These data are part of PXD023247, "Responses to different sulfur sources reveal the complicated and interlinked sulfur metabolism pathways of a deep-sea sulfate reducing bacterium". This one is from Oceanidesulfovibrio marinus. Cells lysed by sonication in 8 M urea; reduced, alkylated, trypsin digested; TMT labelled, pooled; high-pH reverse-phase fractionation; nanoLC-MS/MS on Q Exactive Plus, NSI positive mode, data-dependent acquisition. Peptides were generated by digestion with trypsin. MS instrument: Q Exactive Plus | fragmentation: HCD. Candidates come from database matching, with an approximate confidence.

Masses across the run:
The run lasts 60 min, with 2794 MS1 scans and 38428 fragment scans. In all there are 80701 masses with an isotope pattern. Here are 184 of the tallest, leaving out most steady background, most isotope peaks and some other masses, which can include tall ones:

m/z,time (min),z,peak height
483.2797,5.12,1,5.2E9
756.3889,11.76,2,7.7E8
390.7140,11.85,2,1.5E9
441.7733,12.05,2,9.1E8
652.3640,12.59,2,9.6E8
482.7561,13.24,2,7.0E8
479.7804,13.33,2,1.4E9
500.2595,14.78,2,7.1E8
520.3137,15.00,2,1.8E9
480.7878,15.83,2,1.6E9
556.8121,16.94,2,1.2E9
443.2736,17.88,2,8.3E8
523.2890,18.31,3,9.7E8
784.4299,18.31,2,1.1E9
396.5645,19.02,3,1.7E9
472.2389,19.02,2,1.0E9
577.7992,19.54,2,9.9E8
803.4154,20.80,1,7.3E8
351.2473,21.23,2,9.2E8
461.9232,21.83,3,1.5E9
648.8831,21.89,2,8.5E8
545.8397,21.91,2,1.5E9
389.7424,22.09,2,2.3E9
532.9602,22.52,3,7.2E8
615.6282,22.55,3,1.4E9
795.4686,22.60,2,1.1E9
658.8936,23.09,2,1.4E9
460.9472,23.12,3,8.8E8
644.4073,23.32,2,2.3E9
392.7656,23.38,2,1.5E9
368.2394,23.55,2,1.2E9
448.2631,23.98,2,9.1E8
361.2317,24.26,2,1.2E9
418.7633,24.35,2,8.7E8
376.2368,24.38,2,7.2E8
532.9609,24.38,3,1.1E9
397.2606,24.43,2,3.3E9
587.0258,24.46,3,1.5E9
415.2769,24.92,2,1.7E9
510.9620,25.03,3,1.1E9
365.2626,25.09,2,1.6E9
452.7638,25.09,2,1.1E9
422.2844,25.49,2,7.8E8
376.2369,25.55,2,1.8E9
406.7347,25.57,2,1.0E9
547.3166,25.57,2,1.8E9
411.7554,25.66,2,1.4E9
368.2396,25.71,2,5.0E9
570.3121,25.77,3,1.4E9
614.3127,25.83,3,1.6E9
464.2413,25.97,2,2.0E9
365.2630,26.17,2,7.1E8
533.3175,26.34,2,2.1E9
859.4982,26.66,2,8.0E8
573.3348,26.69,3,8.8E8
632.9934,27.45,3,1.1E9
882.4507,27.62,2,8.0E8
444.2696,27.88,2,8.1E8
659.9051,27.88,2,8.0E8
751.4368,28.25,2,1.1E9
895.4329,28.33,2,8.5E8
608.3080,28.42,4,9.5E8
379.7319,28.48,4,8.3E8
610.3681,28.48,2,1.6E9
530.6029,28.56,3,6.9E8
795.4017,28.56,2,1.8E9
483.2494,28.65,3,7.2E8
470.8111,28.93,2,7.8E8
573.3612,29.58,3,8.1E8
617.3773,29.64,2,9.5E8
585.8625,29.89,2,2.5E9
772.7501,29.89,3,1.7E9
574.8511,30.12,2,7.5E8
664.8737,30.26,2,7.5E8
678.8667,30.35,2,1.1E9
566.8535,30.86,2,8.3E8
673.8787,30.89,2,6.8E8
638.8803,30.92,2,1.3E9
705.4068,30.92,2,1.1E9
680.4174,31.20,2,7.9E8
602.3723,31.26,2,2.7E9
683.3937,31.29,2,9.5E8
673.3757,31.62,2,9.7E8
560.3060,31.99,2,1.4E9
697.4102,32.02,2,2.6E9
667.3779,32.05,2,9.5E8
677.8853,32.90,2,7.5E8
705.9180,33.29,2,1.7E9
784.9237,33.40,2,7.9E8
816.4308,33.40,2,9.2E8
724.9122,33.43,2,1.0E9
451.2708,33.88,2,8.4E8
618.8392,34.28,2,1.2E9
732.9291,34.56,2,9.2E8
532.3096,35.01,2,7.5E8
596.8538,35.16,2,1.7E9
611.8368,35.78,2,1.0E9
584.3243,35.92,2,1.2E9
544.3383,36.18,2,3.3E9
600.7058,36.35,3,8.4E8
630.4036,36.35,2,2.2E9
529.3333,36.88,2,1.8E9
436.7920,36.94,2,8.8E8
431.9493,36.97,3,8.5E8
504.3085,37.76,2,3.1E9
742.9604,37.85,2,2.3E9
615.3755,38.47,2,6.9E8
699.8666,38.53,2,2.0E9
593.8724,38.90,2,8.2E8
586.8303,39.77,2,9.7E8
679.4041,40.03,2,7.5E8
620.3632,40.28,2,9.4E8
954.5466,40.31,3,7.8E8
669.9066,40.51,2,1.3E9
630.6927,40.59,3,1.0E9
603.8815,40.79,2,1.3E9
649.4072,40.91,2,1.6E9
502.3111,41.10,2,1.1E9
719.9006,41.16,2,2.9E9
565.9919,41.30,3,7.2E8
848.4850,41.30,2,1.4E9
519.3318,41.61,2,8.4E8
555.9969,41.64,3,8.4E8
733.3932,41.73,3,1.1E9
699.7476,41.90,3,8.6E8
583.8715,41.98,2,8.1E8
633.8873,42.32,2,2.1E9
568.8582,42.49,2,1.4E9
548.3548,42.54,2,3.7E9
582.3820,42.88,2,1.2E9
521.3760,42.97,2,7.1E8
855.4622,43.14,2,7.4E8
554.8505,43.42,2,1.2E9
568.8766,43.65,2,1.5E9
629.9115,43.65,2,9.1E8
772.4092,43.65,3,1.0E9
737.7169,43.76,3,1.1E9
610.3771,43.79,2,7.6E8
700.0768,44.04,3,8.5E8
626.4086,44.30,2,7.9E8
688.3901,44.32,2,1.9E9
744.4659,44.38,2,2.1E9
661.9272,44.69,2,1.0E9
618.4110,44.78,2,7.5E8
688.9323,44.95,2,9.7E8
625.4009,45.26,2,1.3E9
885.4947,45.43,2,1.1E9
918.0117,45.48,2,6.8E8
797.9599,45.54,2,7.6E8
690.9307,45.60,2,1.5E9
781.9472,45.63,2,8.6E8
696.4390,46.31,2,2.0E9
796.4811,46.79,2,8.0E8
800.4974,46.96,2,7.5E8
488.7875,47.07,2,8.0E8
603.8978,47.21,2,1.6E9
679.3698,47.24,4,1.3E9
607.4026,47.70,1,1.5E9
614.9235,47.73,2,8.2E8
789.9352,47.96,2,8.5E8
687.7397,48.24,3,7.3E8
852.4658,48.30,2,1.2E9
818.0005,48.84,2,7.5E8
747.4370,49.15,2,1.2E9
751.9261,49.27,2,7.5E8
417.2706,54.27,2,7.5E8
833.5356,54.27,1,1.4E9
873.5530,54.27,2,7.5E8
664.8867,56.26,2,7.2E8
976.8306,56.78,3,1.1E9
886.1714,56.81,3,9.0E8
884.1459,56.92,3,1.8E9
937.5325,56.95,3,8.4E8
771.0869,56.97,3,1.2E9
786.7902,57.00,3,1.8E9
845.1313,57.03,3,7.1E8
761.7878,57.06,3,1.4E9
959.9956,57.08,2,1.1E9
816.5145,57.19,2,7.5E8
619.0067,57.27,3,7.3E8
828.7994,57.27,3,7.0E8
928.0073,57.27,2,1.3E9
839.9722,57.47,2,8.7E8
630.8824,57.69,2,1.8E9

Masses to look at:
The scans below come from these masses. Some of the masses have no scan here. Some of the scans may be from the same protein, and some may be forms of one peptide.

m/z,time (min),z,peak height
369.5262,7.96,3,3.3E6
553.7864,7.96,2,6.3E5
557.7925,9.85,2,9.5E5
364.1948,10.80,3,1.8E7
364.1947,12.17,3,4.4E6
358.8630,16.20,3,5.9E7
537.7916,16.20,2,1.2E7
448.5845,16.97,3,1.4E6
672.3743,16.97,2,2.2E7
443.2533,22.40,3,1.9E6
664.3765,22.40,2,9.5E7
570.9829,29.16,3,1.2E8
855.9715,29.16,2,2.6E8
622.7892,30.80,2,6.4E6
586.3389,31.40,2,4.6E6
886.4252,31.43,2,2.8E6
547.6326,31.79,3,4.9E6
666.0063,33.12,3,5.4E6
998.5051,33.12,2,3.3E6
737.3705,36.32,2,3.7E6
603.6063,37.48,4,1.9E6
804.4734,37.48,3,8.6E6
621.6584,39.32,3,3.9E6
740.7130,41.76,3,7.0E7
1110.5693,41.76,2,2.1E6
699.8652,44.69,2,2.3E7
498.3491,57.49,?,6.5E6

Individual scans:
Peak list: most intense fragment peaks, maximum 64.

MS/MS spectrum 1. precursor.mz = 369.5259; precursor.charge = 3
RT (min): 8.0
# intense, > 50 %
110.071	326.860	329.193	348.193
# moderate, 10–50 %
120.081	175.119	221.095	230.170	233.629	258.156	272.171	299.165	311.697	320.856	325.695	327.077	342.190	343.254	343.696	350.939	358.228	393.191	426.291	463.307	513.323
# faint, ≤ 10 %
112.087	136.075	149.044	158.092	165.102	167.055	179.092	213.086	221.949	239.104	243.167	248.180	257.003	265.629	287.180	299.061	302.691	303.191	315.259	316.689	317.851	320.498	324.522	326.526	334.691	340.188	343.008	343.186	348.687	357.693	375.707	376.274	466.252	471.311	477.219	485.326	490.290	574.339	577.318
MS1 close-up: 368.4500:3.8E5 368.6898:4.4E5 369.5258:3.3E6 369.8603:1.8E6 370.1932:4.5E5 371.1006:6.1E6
Putative IDs:
* [+229.1629]-LM[+15.9949]SHAM[+15.9949]R, firm
Labelled peaks:
H immonium	110.071
R-NH3 immonium	112.087
y1-NH3	158.092
y1	175.119
tag ion	230.170
y4-CH4SO++	233.629
y2-CH4SO	258.156
y4++	265.629
a1	315.259
y3-CH4SO	329.193
b1	343.254
prec-CH4SO+++	348.193
b4-H2O++	348.687
b4++	357.693
y3	393.191
b2-CH4SO	426.291
y4-CH4SO	466.252
b2	490.290
b3-CH4SO	513.323
b3	577.318

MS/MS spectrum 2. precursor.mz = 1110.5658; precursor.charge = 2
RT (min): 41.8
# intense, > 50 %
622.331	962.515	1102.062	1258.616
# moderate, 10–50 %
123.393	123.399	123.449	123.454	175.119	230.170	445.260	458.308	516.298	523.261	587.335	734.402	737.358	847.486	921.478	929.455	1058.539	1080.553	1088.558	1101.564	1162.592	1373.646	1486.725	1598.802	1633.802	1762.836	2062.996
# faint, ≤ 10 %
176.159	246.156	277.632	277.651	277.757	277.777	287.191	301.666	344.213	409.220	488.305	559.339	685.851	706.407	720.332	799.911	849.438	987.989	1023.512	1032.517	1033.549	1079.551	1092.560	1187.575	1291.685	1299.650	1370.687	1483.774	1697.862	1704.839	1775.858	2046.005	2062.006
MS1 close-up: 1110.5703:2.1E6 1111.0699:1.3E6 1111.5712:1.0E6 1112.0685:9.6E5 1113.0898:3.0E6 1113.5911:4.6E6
Putative IDs:
* [+229.1629]-GGTAAFIDAEHALDVNYAR, firm
Labelled peaks:
y1	175.119
tag ion	230.170
y2	246.156
b1	287.191
b2	344.213
y3	409.220
b3	445.260
a4	488.305
b4	516.298
y4	523.261
a5	559.339
b5	587.335
y5	622.331
b12++	685.851
a6	706.407
y6-NH3	720.332
b6	734.402
y6	737.358
b14++	799.911
b7	847.486
b15++	849.438
y8	921.478
b8	962.515
b17++	987.989
b18++	1023.512
b9	1033.549
y9	1058.539
prec-H2O++	1101.564
prec-NH3++	1102.062
b10	1162.592
y10	1187.575
y11	1258.616
b11	1299.650
b12	1370.687
y12	1373.646
b13	1483.774
y13	1486.725
b14	1598.802
y14	1633.802
b15	1697.862
y15	1704.839
y16	1775.858
b18	2046.005

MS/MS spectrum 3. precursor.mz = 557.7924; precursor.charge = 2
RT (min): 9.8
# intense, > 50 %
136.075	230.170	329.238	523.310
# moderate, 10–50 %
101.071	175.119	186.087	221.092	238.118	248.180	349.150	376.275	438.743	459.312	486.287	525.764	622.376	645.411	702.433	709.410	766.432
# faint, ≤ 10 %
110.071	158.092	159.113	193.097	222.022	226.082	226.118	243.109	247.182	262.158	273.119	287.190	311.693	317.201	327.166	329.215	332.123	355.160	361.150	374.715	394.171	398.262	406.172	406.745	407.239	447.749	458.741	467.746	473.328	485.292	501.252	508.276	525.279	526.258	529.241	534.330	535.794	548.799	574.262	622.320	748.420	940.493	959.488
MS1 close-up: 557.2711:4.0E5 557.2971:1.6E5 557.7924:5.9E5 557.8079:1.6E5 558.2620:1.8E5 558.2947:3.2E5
Putative IDs:
* YGQGSVM[+15.9949]K[+229.1629], firm
Labelled peaks:
Q immonium	101.071
Y immonium	136.075
a2	193.097
b2	221.092
tag ion	230.170
int. GQG	243.109
int. QGS	273.119
b3-NH3	332.123
b3	349.150
y5-H2O++	374.715
y1	376.275
b4	406.172
y6-H2O++	438.743
y6++	447.749
y2-CH4SO	459.312
y7-NH3++	467.746
y2	523.310
b6-H2O	574.262
y3	622.376
y4-CH4SO	645.411
y5-CH4SO	702.433
y4	709.410
y5-H2O	748.420
y5	766.432

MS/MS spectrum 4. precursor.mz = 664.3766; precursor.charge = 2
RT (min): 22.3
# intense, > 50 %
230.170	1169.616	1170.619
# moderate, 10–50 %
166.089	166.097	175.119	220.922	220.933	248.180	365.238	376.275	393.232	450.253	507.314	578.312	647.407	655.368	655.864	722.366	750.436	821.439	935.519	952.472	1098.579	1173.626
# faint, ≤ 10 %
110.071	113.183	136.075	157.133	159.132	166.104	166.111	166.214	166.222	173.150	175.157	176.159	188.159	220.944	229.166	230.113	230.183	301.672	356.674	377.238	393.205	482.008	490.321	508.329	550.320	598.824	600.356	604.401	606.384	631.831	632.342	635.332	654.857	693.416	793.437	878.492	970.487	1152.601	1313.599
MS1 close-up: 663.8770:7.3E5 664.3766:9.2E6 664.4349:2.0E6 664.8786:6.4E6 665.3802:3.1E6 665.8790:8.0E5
Putative IDs:
* [+229.1629]-YGQGSVMK[+229.1629], firm
Labelled peaks:
Y immonium	136.075
tag ion	230.170
a1	365.238
y1	376.275
b1	393.232
b2	450.253
y2	507.314
a3	550.320
b3	578.312
y3	606.384
b4	635.332
prec-H2O++	655.368
prec-NH3++	655.864
y4	693.416
b5	722.366
y5	750.436
a6	793.437
b6	821.439
y6	878.492
y7	935.519
b7	952.472

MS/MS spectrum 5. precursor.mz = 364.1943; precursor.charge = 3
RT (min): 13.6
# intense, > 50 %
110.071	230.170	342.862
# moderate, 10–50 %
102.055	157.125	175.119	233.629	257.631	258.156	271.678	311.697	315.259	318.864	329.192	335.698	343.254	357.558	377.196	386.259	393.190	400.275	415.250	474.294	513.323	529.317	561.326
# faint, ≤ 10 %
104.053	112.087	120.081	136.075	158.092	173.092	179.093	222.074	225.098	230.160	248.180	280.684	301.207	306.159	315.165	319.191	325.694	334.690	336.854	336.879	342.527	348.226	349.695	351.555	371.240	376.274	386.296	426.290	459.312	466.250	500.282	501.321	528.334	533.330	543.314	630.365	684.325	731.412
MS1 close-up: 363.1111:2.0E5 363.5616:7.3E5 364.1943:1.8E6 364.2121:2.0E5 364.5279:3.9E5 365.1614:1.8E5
Compared with scan 1, the neutral mass is about 15.99 Da lighter. Recurring here: scan 1's b1, y1 and y3. Shifted by that mass, divided by the ion's charge: that scan's b2 to 474.294, b3 to 561.326, b4++ to 349.695.
Putative IDs:
* [+229.1629]-LMSHAM[+15.9949]R, firm
Labelled peaks:
M immonium	104.053
H immonium	110.071
R-NH3 immonium	112.087
y1-NH3	158.092
y1	175.119
tag ion	230.170
y2-CH4SO	258.156
a1	315.259
y3-CH4SO	329.192
prec-CH4SO+++	342.862
b1	343.254
b4++	349.695
y3	393.190
y4-CH4SO	466.250
b2	474.294
a3	533.330
b3-H2O	543.314
b3	561.326
y6-CH4SO	684.325

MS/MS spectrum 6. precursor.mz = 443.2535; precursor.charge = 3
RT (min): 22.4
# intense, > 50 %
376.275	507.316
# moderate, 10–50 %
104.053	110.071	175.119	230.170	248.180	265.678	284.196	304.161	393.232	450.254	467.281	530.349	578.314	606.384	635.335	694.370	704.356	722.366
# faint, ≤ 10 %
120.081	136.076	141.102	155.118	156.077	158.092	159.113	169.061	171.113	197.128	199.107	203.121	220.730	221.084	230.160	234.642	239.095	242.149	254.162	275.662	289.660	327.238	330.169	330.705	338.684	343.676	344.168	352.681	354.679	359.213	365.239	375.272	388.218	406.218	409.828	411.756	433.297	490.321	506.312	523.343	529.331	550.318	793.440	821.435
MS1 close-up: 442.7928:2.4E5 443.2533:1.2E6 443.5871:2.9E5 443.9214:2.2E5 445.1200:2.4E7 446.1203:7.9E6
Same neutral mass as scan 4, in a different charge state and at about the same time. Shared peaks include scan 4's b2, b3, b4, b5, b6, y1, y2 and y3.
Putative IDs:
* [+229.1629]-YGQGSVMK[+229.1629], firm
Labelled peaks:
M immonium	104.053
Y immonium	136.076
tag ion	230.170
y2++	254.162
a1	365.239
y1	376.275
b1	393.232
b2	450.254
y2	507.316
a3	550.318
b3	578.314
y3	606.384
b4	635.335
a5	694.370
b5-H2O	704.356
b5	722.366
a6	793.440
b6	821.435

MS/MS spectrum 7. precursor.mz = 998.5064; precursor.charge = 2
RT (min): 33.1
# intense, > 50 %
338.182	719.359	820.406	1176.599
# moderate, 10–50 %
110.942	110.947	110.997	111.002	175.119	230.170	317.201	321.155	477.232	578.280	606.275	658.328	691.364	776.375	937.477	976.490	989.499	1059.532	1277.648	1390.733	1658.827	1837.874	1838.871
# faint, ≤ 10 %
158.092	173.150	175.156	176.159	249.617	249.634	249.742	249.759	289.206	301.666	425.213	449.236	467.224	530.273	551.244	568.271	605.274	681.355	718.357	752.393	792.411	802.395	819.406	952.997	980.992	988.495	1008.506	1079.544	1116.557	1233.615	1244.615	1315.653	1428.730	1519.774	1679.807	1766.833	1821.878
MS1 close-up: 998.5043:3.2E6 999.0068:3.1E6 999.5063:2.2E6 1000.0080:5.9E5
Putative IDs:
* [+229.1629]-SC[+57.0215]ELTPAAGQALTEYR, firm
Labelled peaks:
y1-NH3	158.092
y1	175.119
tag ion	230.170
a1	289.206
b1	317.201
y2-NH3	321.155
y2	338.182
int. PAAGQ	425.213
a2	449.236
y3	467.224
b2	477.232
y4-NH3	551.244
y4	568.271
a3	578.280
b3	606.275
y5	681.355
a4	691.364
b4	719.359
y6	752.393
a5	792.411
b5-H2O	802.395
b5	820.406
y8	937.477
b7	988.495
prec-H2O++	989.499
y9	1008.506
b8	1059.532
y10	1079.544
b9	1116.557
y11	1176.599
b10	1244.615
y12	1277.648
b11	1315.653
y13	1390.733
b12	1428.730
y14	1519.774
b14	1658.827
y15	1679.807
b15	1821.878

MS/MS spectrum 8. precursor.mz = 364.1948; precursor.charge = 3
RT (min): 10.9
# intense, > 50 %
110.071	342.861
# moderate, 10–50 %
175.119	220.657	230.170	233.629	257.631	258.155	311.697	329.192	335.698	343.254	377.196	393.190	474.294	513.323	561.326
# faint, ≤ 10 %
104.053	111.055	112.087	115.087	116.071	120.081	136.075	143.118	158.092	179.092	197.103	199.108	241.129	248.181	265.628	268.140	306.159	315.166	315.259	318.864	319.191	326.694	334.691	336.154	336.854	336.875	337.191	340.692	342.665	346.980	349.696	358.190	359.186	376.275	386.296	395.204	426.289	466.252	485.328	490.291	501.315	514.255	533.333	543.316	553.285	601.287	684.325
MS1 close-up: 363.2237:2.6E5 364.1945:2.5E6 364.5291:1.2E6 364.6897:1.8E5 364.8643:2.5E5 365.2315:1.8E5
Relative to scan 1, this peptide measures about 15.99 Da lighter. The peaks in common include scan 1's b1, b2 and y1. Shifted by that mass, divided by the ion's charge: scan 1's y3 to 377.196, y4++ to 257.631.
Putative IDs:
* [+229.1629]-LM[+15.9949]SHAMR, fair
* [+229.1629]-LMSHAM[+15.9949]R, speculative
Too few site-determining ions to place the modification firmly.
Labelled peaks (top candidate):
M immonium	104.053
H immonium	110.071
R-NH3 immonium	112.087
y1-NH3	158.092
y1	175.119
tag ion	230.170
y4++	257.631
y2	306.159
a1	315.259
prec-CH4SO+++	342.861
b1	343.254
prec-H2O+++	358.190
y3-H2O	359.186
y3	377.196
b2-CH4SO	426.289
b2	490.291
b3-CH4SO	513.323
y4	514.255
y5	601.287
y6-CH4SO	684.325

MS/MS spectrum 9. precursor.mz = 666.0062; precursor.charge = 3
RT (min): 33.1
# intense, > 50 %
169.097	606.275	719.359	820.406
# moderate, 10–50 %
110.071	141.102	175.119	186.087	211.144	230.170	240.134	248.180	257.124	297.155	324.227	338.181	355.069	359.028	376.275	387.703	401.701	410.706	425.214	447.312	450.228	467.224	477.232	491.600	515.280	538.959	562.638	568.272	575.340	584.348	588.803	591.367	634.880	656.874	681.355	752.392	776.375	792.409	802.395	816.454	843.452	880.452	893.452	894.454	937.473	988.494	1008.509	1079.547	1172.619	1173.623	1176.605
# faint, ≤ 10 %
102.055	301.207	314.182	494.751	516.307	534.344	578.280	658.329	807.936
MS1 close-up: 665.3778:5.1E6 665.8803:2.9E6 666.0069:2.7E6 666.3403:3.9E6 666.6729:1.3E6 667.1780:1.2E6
Same neutral mass as scan 7, at another charge and at about the same time. Shared peaks include that scan's y3, y4, y5, y6, y8, y9, y10 and y11.
Putative IDs:
* [+229.1629]-SC[+57.0215]ELTPAAGQALTEYR, firm
Labelled peaks:
E immonium	102.055
int. PA-CO	141.102
int. PA	169.097
y1	175.119
int. GQ	186.087
tag ion	230.170
int. PAA	240.134
int. AGQ	257.124
int. PAAG	297.155
y2	338.181
int. PAAGQ	425.214
y3	467.224
b2	477.232
y4	568.272
a3	578.280
y11++	588.803
b3	606.275
y5	681.355
b4	719.359
y6	752.392
a5	792.409
b5-H2O	802.395
b5	820.406
y7	880.452
y8	937.473
b7	988.494
y9	1008.509
y10	1079.547
y11	1176.605

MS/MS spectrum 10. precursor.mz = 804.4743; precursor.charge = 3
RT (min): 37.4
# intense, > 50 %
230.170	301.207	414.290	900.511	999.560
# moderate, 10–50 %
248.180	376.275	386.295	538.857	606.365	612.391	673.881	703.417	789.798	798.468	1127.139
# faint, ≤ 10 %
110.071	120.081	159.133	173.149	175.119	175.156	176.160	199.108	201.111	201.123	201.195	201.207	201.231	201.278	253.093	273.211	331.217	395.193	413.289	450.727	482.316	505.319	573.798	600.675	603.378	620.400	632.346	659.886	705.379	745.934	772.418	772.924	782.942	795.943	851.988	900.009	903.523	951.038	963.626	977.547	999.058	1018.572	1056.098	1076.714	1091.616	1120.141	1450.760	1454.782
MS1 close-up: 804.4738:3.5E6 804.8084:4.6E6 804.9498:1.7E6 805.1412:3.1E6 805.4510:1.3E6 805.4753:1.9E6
Putative IDs:
* [+229.1629]-ALPTPPAEAEELK[+229.1629]TEK[+229.1629], firm
Labelled peaks:
int. PT	199.108
tag ion	230.170
a1	273.211
b1	301.207
y1	376.275
a2	386.295
int. PPAE	395.193
b2	414.290
y4++	482.316
y2	505.319
y5++	538.857
y6++	603.378
y3	606.365
b4	612.391
y8++	703.417
prec-H2O+++	798.468
y11++	851.988
y12++	900.511
b13++	903.523
y13++	951.038
y4	963.626
y14++	999.560
b15++	1018.572
y15++	1056.098
y5	1076.714

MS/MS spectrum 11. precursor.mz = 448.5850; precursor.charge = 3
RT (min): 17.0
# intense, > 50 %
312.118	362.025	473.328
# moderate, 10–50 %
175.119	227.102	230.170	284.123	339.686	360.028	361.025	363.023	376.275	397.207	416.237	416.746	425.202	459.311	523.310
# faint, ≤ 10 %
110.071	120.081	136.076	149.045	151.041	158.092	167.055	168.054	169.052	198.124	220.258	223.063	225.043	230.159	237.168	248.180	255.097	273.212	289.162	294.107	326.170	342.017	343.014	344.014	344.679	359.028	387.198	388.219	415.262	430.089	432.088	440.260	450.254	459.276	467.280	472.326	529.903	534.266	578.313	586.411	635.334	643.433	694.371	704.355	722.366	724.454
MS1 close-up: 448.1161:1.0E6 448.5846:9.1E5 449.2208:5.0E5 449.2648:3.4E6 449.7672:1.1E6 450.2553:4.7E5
Relative to scan 3, the neutral mass is about 229.16 Da heavier. Recurring here: scan 3's y1 and y2. Moved by the same mass: that scan's b2 to 450.254, b3 to 578.313, b4 to 635.334.
Putative IDs:
* [+229.1629]-YGQGSVM[+15.9949]K[+229.1629], good
Labelled peaks:
Y immonium	136.076
tag ion	230.170
y1	376.275
b2	450.254
y2-CH4SO	459.311
y2	523.310
b3	578.313
b4	635.334
a5	694.371
b5-H2O	704.355
b5	722.366

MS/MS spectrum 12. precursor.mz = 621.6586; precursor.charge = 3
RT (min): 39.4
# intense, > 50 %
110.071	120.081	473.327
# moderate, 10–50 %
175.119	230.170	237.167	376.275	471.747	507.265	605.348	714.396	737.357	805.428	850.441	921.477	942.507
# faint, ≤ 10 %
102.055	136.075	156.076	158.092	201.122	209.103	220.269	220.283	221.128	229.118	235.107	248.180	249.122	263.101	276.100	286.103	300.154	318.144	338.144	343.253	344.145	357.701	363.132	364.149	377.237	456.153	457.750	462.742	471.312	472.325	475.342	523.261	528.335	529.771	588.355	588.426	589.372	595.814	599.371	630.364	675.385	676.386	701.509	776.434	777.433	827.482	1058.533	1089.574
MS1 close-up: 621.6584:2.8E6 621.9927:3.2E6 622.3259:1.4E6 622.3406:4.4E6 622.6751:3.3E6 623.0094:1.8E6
Relative to scan 2, the neutral mass is about 357.16 Da lighter. Shared peaks include that scan's y1, y4, y6, y8 and y9. Shifted by that mass, divided by the ion's charge: scan 2's b6 to 377.237 (b1 here), b8 to 605.348 (b3 here), b9 to 676.386 (b4 here), b10 to 805.428 (b5 here), b12++ to 507.265 (b7++ here).
Putative IDs:
* [+229.1629]-FIDAEHALDVNYAR, firm
Labelled peaks:
E immonium	102.055
H immonium	110.071
F immonium	120.081
Y immonium	136.075
y1-NH3	158.092
y1	175.119
int. ID-CO	201.122
int. HA	209.103
int. ID	229.118
tag ion	230.170
int. YA	235.107
int. IDA	300.154
int. AEH	338.144
b1	377.237
b6-H2O++	462.742
b6++	471.747
b7++	507.265
y4	523.261
y9++	529.771
b3	605.348
b4	676.386
y6	737.357
a5	777.433
b5	805.428
y7	850.441
y8	921.477
y9	1058.533

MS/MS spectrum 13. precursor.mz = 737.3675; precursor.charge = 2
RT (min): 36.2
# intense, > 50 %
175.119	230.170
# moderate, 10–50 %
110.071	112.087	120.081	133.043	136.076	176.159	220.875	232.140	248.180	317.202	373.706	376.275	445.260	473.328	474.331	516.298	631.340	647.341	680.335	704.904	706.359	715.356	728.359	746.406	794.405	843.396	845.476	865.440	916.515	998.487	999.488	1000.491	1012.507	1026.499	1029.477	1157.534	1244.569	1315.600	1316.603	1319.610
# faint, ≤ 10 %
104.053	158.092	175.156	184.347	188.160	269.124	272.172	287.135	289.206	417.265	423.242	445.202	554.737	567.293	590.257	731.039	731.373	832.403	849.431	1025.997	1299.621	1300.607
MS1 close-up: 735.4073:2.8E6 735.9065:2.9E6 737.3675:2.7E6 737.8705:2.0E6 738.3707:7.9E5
Putative IDs:
* [+229.1629]-SGAWYAFGTER, firm
Labelled peaks:
R-NH3 immonium	112.087
F immonium	120.081
Y immonium	136.076
y1-NH3	158.092
y1	175.119
tag ion	230.170
y2-NH3	287.135
a1	289.206
b1	317.202
a3	417.265
y4-NH3	445.202
b3	445.260
b4	631.340
y6	680.335
prec-H2O++	728.359
b5	794.405
y7	843.396
b6	865.440
b7	1012.507
y8	1029.477
y10	1157.534
b10	1299.621

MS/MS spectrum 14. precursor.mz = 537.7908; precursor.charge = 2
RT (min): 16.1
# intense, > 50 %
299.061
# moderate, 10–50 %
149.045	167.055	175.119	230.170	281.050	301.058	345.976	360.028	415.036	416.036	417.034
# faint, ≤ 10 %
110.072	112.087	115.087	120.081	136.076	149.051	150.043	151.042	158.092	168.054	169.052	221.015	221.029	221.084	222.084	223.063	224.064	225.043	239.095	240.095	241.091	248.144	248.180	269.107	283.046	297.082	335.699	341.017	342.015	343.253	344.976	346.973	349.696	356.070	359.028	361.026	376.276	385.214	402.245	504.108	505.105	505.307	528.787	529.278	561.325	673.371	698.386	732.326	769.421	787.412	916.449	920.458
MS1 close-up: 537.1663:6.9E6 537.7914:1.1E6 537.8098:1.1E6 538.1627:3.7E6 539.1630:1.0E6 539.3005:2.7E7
Compared with scan 5, the neutral mass is about 15.99 Da lighter. Shared peaks include that scan's b1, b3, b4++ and y1.
Putative IDs:
* [+229.1629]-LMSHAMR, good
Labelled peaks:
H immonium	110.072
R-NH3 immonium	112.087
y1-NH3	158.092
y1	175.119
tag ion	230.170
b1	343.253
b4++	349.696
b5++	385.214
prec-H2O++	528.787
prec-NH3++	529.278
b3	561.325
b4	698.386
y6	732.326
b5	769.421

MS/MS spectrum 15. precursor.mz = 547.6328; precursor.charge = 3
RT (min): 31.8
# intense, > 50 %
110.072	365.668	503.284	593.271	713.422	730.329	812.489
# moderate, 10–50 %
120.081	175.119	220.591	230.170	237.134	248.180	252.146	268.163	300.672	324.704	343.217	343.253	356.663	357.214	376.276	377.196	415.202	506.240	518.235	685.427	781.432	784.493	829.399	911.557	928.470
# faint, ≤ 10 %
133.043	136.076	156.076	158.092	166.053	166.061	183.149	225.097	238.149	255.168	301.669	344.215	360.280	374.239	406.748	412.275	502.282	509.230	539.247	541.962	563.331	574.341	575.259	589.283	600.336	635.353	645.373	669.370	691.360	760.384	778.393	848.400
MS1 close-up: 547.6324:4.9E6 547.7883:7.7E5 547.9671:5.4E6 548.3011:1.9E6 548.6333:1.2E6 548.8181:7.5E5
Putative IDs:
* [+229.1629]-IC[+57.0215]PLVVHSEAMR, firm
Labelled peaks:
H immonium	110.072
C(cam) immonium	133.043
y1-NH3	158.092
y1	175.119
int. HS	225.097
tag ion	230.170
int. VH	237.134
b1	343.253
y6-H2O++	356.663
y6++	365.668
y3	377.196
y7++	415.202
b2	503.284
y4	506.240
y5-H2O	575.259
y5	593.271
b3	600.336
a4	685.427
b4	713.422
y6	730.329
a5	784.493
b5	812.489
y7	829.399
b6	911.557
y8	928.470

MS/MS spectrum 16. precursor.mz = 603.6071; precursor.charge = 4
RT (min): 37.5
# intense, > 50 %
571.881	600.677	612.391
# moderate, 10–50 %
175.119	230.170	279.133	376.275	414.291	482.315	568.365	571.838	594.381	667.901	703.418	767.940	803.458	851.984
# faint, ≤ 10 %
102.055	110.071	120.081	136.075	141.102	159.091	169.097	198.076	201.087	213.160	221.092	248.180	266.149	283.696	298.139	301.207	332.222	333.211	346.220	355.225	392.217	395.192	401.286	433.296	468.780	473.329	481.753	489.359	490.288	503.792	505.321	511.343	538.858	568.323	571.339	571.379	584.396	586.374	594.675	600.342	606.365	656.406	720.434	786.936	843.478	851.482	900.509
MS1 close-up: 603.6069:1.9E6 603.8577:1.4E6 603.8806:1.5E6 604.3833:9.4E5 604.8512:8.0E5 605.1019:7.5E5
The same neutral mass as scan 10, at another charge and at about the same time. The peaks in common include that scan's y1, y2, y3, y4++, y5++, y8++, y11++ and y12++.
Putative IDs:
* [+229.1629]-ALPTPPAEAEELK[+229.1629]TEK[+229.1629], firm
Labelled peaks:
E immonium	102.055
int. PA-CO	141.102
int. PA	169.097
int. AE	201.087
tag ion	230.170
int. PPA	266.149
int. PAE	298.139
b1	301.207
y1	376.275
int. PPAE	395.192
b2	414.291
y4++	482.315
y2	505.321
b3	511.343
y5++	538.858
y11+++	568.323
a4	584.396
b4-H2O	594.381
y12+++	600.677
y3	606.365
b4	612.391
y7++	667.901
y8++	703.418
y9++	767.940
y10++	803.458
y11-NH3++	843.478
y11++	851.984
y12++	900.509

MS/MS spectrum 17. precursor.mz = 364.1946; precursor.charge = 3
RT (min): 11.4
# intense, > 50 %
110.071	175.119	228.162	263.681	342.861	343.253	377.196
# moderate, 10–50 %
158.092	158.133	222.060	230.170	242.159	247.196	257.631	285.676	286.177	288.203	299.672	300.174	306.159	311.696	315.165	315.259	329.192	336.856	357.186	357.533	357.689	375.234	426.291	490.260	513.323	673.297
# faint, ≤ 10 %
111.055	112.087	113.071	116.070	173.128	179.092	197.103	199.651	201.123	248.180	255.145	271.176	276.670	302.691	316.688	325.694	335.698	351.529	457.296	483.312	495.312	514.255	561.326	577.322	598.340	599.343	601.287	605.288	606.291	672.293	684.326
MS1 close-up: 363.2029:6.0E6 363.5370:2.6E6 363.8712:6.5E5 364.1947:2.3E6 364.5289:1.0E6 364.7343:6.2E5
Relative to scan 1, this peptide measures about 15.99 Da lighter. The peaks in common include that scan's b1, b3 and y1. Moved by the same mass, divided by the ion's charge: that scan's y3 to 377.196, y4++ to 257.631.
Putative IDs:
* [+229.1629]-LM[+15.9949]SHAMR, firm
Labelled peaks:
H immonium	110.071
R-NH3 immonium	112.087
y1-NH3	158.092
y1	175.119
tag ion	230.170
y4++	257.631
y2	306.159
a1	315.259
prec-CH4SO+++	342.861
b1	343.253
y3	377.196
b2-CH4SO	426.291
b3-CH4SO	513.323
y4	514.255
b3	577.322
y5	601.287
y6-CH4SO	684.326

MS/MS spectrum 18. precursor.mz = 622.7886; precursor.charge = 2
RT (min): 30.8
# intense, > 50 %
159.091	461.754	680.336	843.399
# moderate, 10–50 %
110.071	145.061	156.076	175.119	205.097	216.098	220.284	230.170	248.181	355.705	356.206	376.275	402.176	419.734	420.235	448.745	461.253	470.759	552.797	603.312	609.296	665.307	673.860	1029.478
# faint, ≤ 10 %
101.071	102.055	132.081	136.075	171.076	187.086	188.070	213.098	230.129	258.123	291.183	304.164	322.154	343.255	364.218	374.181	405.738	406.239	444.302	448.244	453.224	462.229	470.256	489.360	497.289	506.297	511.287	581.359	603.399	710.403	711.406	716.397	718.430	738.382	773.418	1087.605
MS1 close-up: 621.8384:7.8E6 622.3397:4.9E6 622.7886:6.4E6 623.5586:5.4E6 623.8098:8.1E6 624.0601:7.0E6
Compared with scan 13, the neutral mass is about 229.16 Da lighter. Recurring here: that scan's y1, y6, y7 and y8. Moved by the same mass: scan 13's b3 to 216.098, b4 to 402.176.
Putative IDs:
* SGAWYAFGTER, firm
Labelled peaks:
E immonium	102.055
Y immonium	136.075
b2	145.061
W immonium	159.091
y1	175.119
b3	216.098
y2	304.164
a4	374.181
b4	402.176
y4	462.229
y5	609.296
y6	680.336
y7	843.399
y8	1029.478

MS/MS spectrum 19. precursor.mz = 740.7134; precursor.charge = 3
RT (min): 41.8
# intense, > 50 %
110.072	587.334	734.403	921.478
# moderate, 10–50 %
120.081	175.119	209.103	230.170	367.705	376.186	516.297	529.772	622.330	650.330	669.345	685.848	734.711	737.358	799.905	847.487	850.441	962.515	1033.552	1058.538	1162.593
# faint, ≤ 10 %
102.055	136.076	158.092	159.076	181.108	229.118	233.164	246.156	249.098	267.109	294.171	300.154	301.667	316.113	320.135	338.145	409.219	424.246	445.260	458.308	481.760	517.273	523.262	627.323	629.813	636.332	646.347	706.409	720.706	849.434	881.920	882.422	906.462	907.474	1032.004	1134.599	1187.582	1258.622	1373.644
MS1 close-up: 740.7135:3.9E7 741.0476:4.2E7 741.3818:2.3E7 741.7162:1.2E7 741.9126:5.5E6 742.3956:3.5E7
The same neutral mass as scan 2, in a different charge state and at about the same time. Recurring here: scan 2's y4, y5, y6, y8, y9, y10, y11 and y12.
Putative IDs:
* [+229.1629]-GGTAAFIDAEHALDVNYAR, firm
Labelled peaks:
E immonium	102.055
H immonium	110.072
F immonium	120.081
Y immonium	136.076
y1-NH3	158.092
int. GT	159.076
y1	175.119
int. HA-CO	181.108
int. HA	209.103
int. ID	229.118
tag ion	230.170
y2	246.156
int. EH-H2O	249.098
int. EH	267.109
int. IDA	300.154
int. DAE	316.113
int. AEH-H2O	320.135
int. AEH	338.145
int. FID	376.186
y3	409.219
b3	445.260
b4	516.297
y4	523.262
y9++	529.772
b5	587.334
y5	622.330
y11++	629.813
b11++	650.330
b12++	685.848
a6	706.409
b6	734.403
prec-H2O+++	734.711
y6	737.358
b14++	799.905
b7	847.487
b15++	849.434
y7	850.441
b16++	906.462
y8	921.478
b8	962.515
b9	1033.552
y9	1058.538
a10	1134.599
b10	1162.593
y10	1187.582
y11	1258.622
y12	1373.644

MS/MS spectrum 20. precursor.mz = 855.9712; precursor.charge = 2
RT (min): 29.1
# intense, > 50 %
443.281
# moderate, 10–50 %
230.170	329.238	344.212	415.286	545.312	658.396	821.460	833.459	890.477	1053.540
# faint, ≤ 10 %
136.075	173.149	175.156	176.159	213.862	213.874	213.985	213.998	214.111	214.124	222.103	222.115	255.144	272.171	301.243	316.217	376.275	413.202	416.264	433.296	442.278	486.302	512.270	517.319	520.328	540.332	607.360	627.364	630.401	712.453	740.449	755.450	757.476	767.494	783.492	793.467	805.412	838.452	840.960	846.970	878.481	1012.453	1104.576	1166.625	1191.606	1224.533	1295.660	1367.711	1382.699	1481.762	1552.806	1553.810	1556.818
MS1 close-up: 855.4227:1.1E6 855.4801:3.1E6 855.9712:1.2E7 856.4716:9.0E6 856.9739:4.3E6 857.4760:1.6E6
Putative IDs:
* [+229.1629]-VSEIYGPESSGK[+229.1629], firm
Labelled peaks:
Y immonium	136.075
tag ion	230.170
a1	301.243
b1	329.238
y1	376.275
y2-H2O	415.286
y2	433.296
a3	517.319
y3	520.328
b3	545.312
y4	607.360
a4	630.401
b4	658.396
a5	793.467
b5	821.460
y6	833.459
prec-H2O++	846.970
b6	878.481
y7	890.477
y8	1053.540
b8	1104.576
y9	1166.625
b9	1191.606
y10	1295.660
y11	1382.699

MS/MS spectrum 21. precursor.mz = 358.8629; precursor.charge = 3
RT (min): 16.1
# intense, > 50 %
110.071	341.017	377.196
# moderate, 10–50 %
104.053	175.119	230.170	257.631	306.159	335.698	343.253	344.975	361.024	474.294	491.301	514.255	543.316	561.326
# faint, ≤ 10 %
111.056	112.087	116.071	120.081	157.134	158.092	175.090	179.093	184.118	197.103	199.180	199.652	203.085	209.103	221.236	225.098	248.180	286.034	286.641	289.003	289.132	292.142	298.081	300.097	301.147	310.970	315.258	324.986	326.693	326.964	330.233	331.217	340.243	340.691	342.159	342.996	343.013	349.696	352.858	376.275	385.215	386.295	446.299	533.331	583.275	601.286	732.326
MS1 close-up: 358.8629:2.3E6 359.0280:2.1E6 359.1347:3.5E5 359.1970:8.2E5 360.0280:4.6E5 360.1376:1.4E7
Same neutral mass as scan 14, at another charge and at about the same time. Recurring here: scan 14's b1, b3, b4++, b5++, y1 and y6.
Putative IDs:
* [+229.1629]-LMSHAMR, firm
Labelled peaks:
M immonium	104.053
H immonium	110.071
R-NH3 immonium	112.087
y1-NH3	158.092
int. AM-CO	175.090
y1	175.119
int. SH-CO	197.103
int. AM	203.085
int. HA	209.103
int. SH	225.098
tag ion	230.170
y4++	257.631
y2-NH3	289.132
y5-H2O++	292.142
y5++	301.147
y2	306.159
a1	315.258
b4-H2O++	340.691
b1	343.253
b4++	349.696
prec-H2O+++	352.858
y3	377.196
b5++	385.215
a2	446.299
b2	474.294
y4	514.255
a3	533.331
b3-H2O	543.316
b3	561.326
y5-H2O	583.275
y5	601.286
y6	732.326

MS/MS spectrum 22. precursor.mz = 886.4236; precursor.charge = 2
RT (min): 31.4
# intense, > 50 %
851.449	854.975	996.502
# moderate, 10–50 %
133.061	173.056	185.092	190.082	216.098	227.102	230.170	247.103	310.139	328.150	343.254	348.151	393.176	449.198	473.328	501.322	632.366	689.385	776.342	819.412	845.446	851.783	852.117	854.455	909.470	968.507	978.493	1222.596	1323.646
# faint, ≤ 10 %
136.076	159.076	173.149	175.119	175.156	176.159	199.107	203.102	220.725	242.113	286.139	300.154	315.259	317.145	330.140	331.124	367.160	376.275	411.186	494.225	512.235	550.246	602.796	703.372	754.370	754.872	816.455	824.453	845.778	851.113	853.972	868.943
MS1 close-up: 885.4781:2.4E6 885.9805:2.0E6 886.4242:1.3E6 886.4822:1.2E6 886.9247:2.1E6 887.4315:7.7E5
Putative IDs:
* [+229.1629]-IGTMGYGSPETTTGGN, firm
Labelled peaks:
y1	133.061
Y immonium	136.076
int. GT	159.076
y2-NH3	173.056
int. SP	185.092
y2	190.082
int. PE-CO	199.107
int. TT	203.102
int. TGG	216.098
int. PE	227.102
tag ion	230.170
int. GSP	242.113
y3	247.103
int. PET-H2O	310.139
a1	315.259
int. TTGG	317.145
int. PET	328.150
y4-H2O	330.140
y4-NH3	331.124
b1	343.254
y4	348.151
y5	449.198
a3	473.328
b3	501.322
y6	550.246
b4	632.366
b5	689.385
y8	776.342
b7	909.470
a8	968.507
b8-H2O	978.493
b8	996.502
b10	1222.596
b11	1323.646

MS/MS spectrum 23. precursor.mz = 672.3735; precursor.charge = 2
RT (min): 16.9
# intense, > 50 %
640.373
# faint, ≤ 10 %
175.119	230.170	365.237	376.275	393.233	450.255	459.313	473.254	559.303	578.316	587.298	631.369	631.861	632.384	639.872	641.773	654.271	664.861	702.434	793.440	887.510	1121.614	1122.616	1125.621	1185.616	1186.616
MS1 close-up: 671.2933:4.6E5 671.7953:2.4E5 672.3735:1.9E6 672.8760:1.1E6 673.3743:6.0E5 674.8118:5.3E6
The same neutral mass as scan 11, in a different charge state and at about the same time. The peaks in common include scan 11's b2, b3 and y1.
Putative IDs:
* [+229.1629]-YGQGSVM[+15.9949]K[+229.1629], good
Labelled peaks:
tag ion	230.170
a1	365.237
y1	376.275
b1	393.233
b2	450.255
y2-CH4SO	459.313
b3	578.316
prec-CH4SO++	640.373
y5-CH4SO	702.434
y7-CH4SO	887.510

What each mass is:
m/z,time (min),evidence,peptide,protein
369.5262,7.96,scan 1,[+229.1629]-LM[+15.9949]SHAM[+15.9949]R,recA
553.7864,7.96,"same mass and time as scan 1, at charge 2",[+229.1629]-LM[+15.9949]SHAM[+15.9949]R,recA
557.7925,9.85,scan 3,YGQGSVM[+15.9949]K[+229.1629],recA
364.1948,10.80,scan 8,[+229.1629]-LM[+15.9949]SHAMR (site uncertain),recA
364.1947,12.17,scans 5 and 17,[+229.1629]-LM[+15.9949]SHAMR,recA
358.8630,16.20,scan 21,[+229.1629]-LMSHAMR,recA
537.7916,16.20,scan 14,[+229.1629]-LMSHAMR,recA
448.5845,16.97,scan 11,[+229.1629]-YGQGSVM[+15.9949]K[+229.1629],recA
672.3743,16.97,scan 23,[+229.1629]-YGQGSVM[+15.9949]K[+229.1629],recA
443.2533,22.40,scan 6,[+229.1629]-YGQGSVMK[+229.1629],recA
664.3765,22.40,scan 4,[+229.1629]-YGQGSVMK[+229.1629],recA
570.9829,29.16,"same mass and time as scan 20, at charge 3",[+229.1629]-VSEIYGPESSGK[+229.1629],recA
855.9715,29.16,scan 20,[+229.1629]-VSEIYGPESSGK[+229.1629],recA
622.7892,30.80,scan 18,SGAWYAFGTER,recA
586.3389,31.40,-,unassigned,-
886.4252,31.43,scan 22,[+229.1629]-IGTMGYGSPETTTGGN,recA
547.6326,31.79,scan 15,[+229.1629]-IC[+57.0215]PLVVHSEAMR,PAS domain-containing protein (A0ABX6NEG6)
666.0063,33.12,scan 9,[+229.1629]-SC[+57.0215]ELTPAAGQALTEYR,PAS domain-containing protein (A0ABX6NEG6)
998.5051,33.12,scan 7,[+229.1629]-SC[+57.0215]ELTPAAGQALTEYR,PAS domain-containing protein (A0ABX6NEG6)
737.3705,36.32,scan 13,[+229.1629]-SGAWYAFGTER,recA
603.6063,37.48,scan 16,[+229.1629]-ALPTPPAEAEELK[+229.1629]TEK[+229.1629],recA
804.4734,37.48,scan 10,[+229.1629]-ALPTPPAEAEELK[+229.1629]TEK[+229.1629],recA
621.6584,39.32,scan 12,[+229.1629]-FIDAEHALDVNYAR,recA
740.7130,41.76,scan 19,[+229.1629]-GGTAAFIDAEHALDVNYAR,recA
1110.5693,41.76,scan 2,[+229.1629]-GGTAAFIDAEHALDVNYAR,recA
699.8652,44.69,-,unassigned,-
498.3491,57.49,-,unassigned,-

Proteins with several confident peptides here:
- Scans 1, 2, 3, 4, 5, 6, 8, 10, 11, 12, 13, 14, 16, 17, 18, 19, 20, 21, 22 and 23: 8 peptides of Protein RecA (recA, A0ABX6NL52). These scans cover residues 27-34, 67-78, 93-111, 176-182, 205-220, 294-304 and 337-352 of its 355 residues.
- Scans 7, 9 and 15: 2 peptides of PAS domain-containing protein (E8L03_03175, A0ABX6NEG6). These scans cover residues 142-153 and 342-357 of its 478 residues.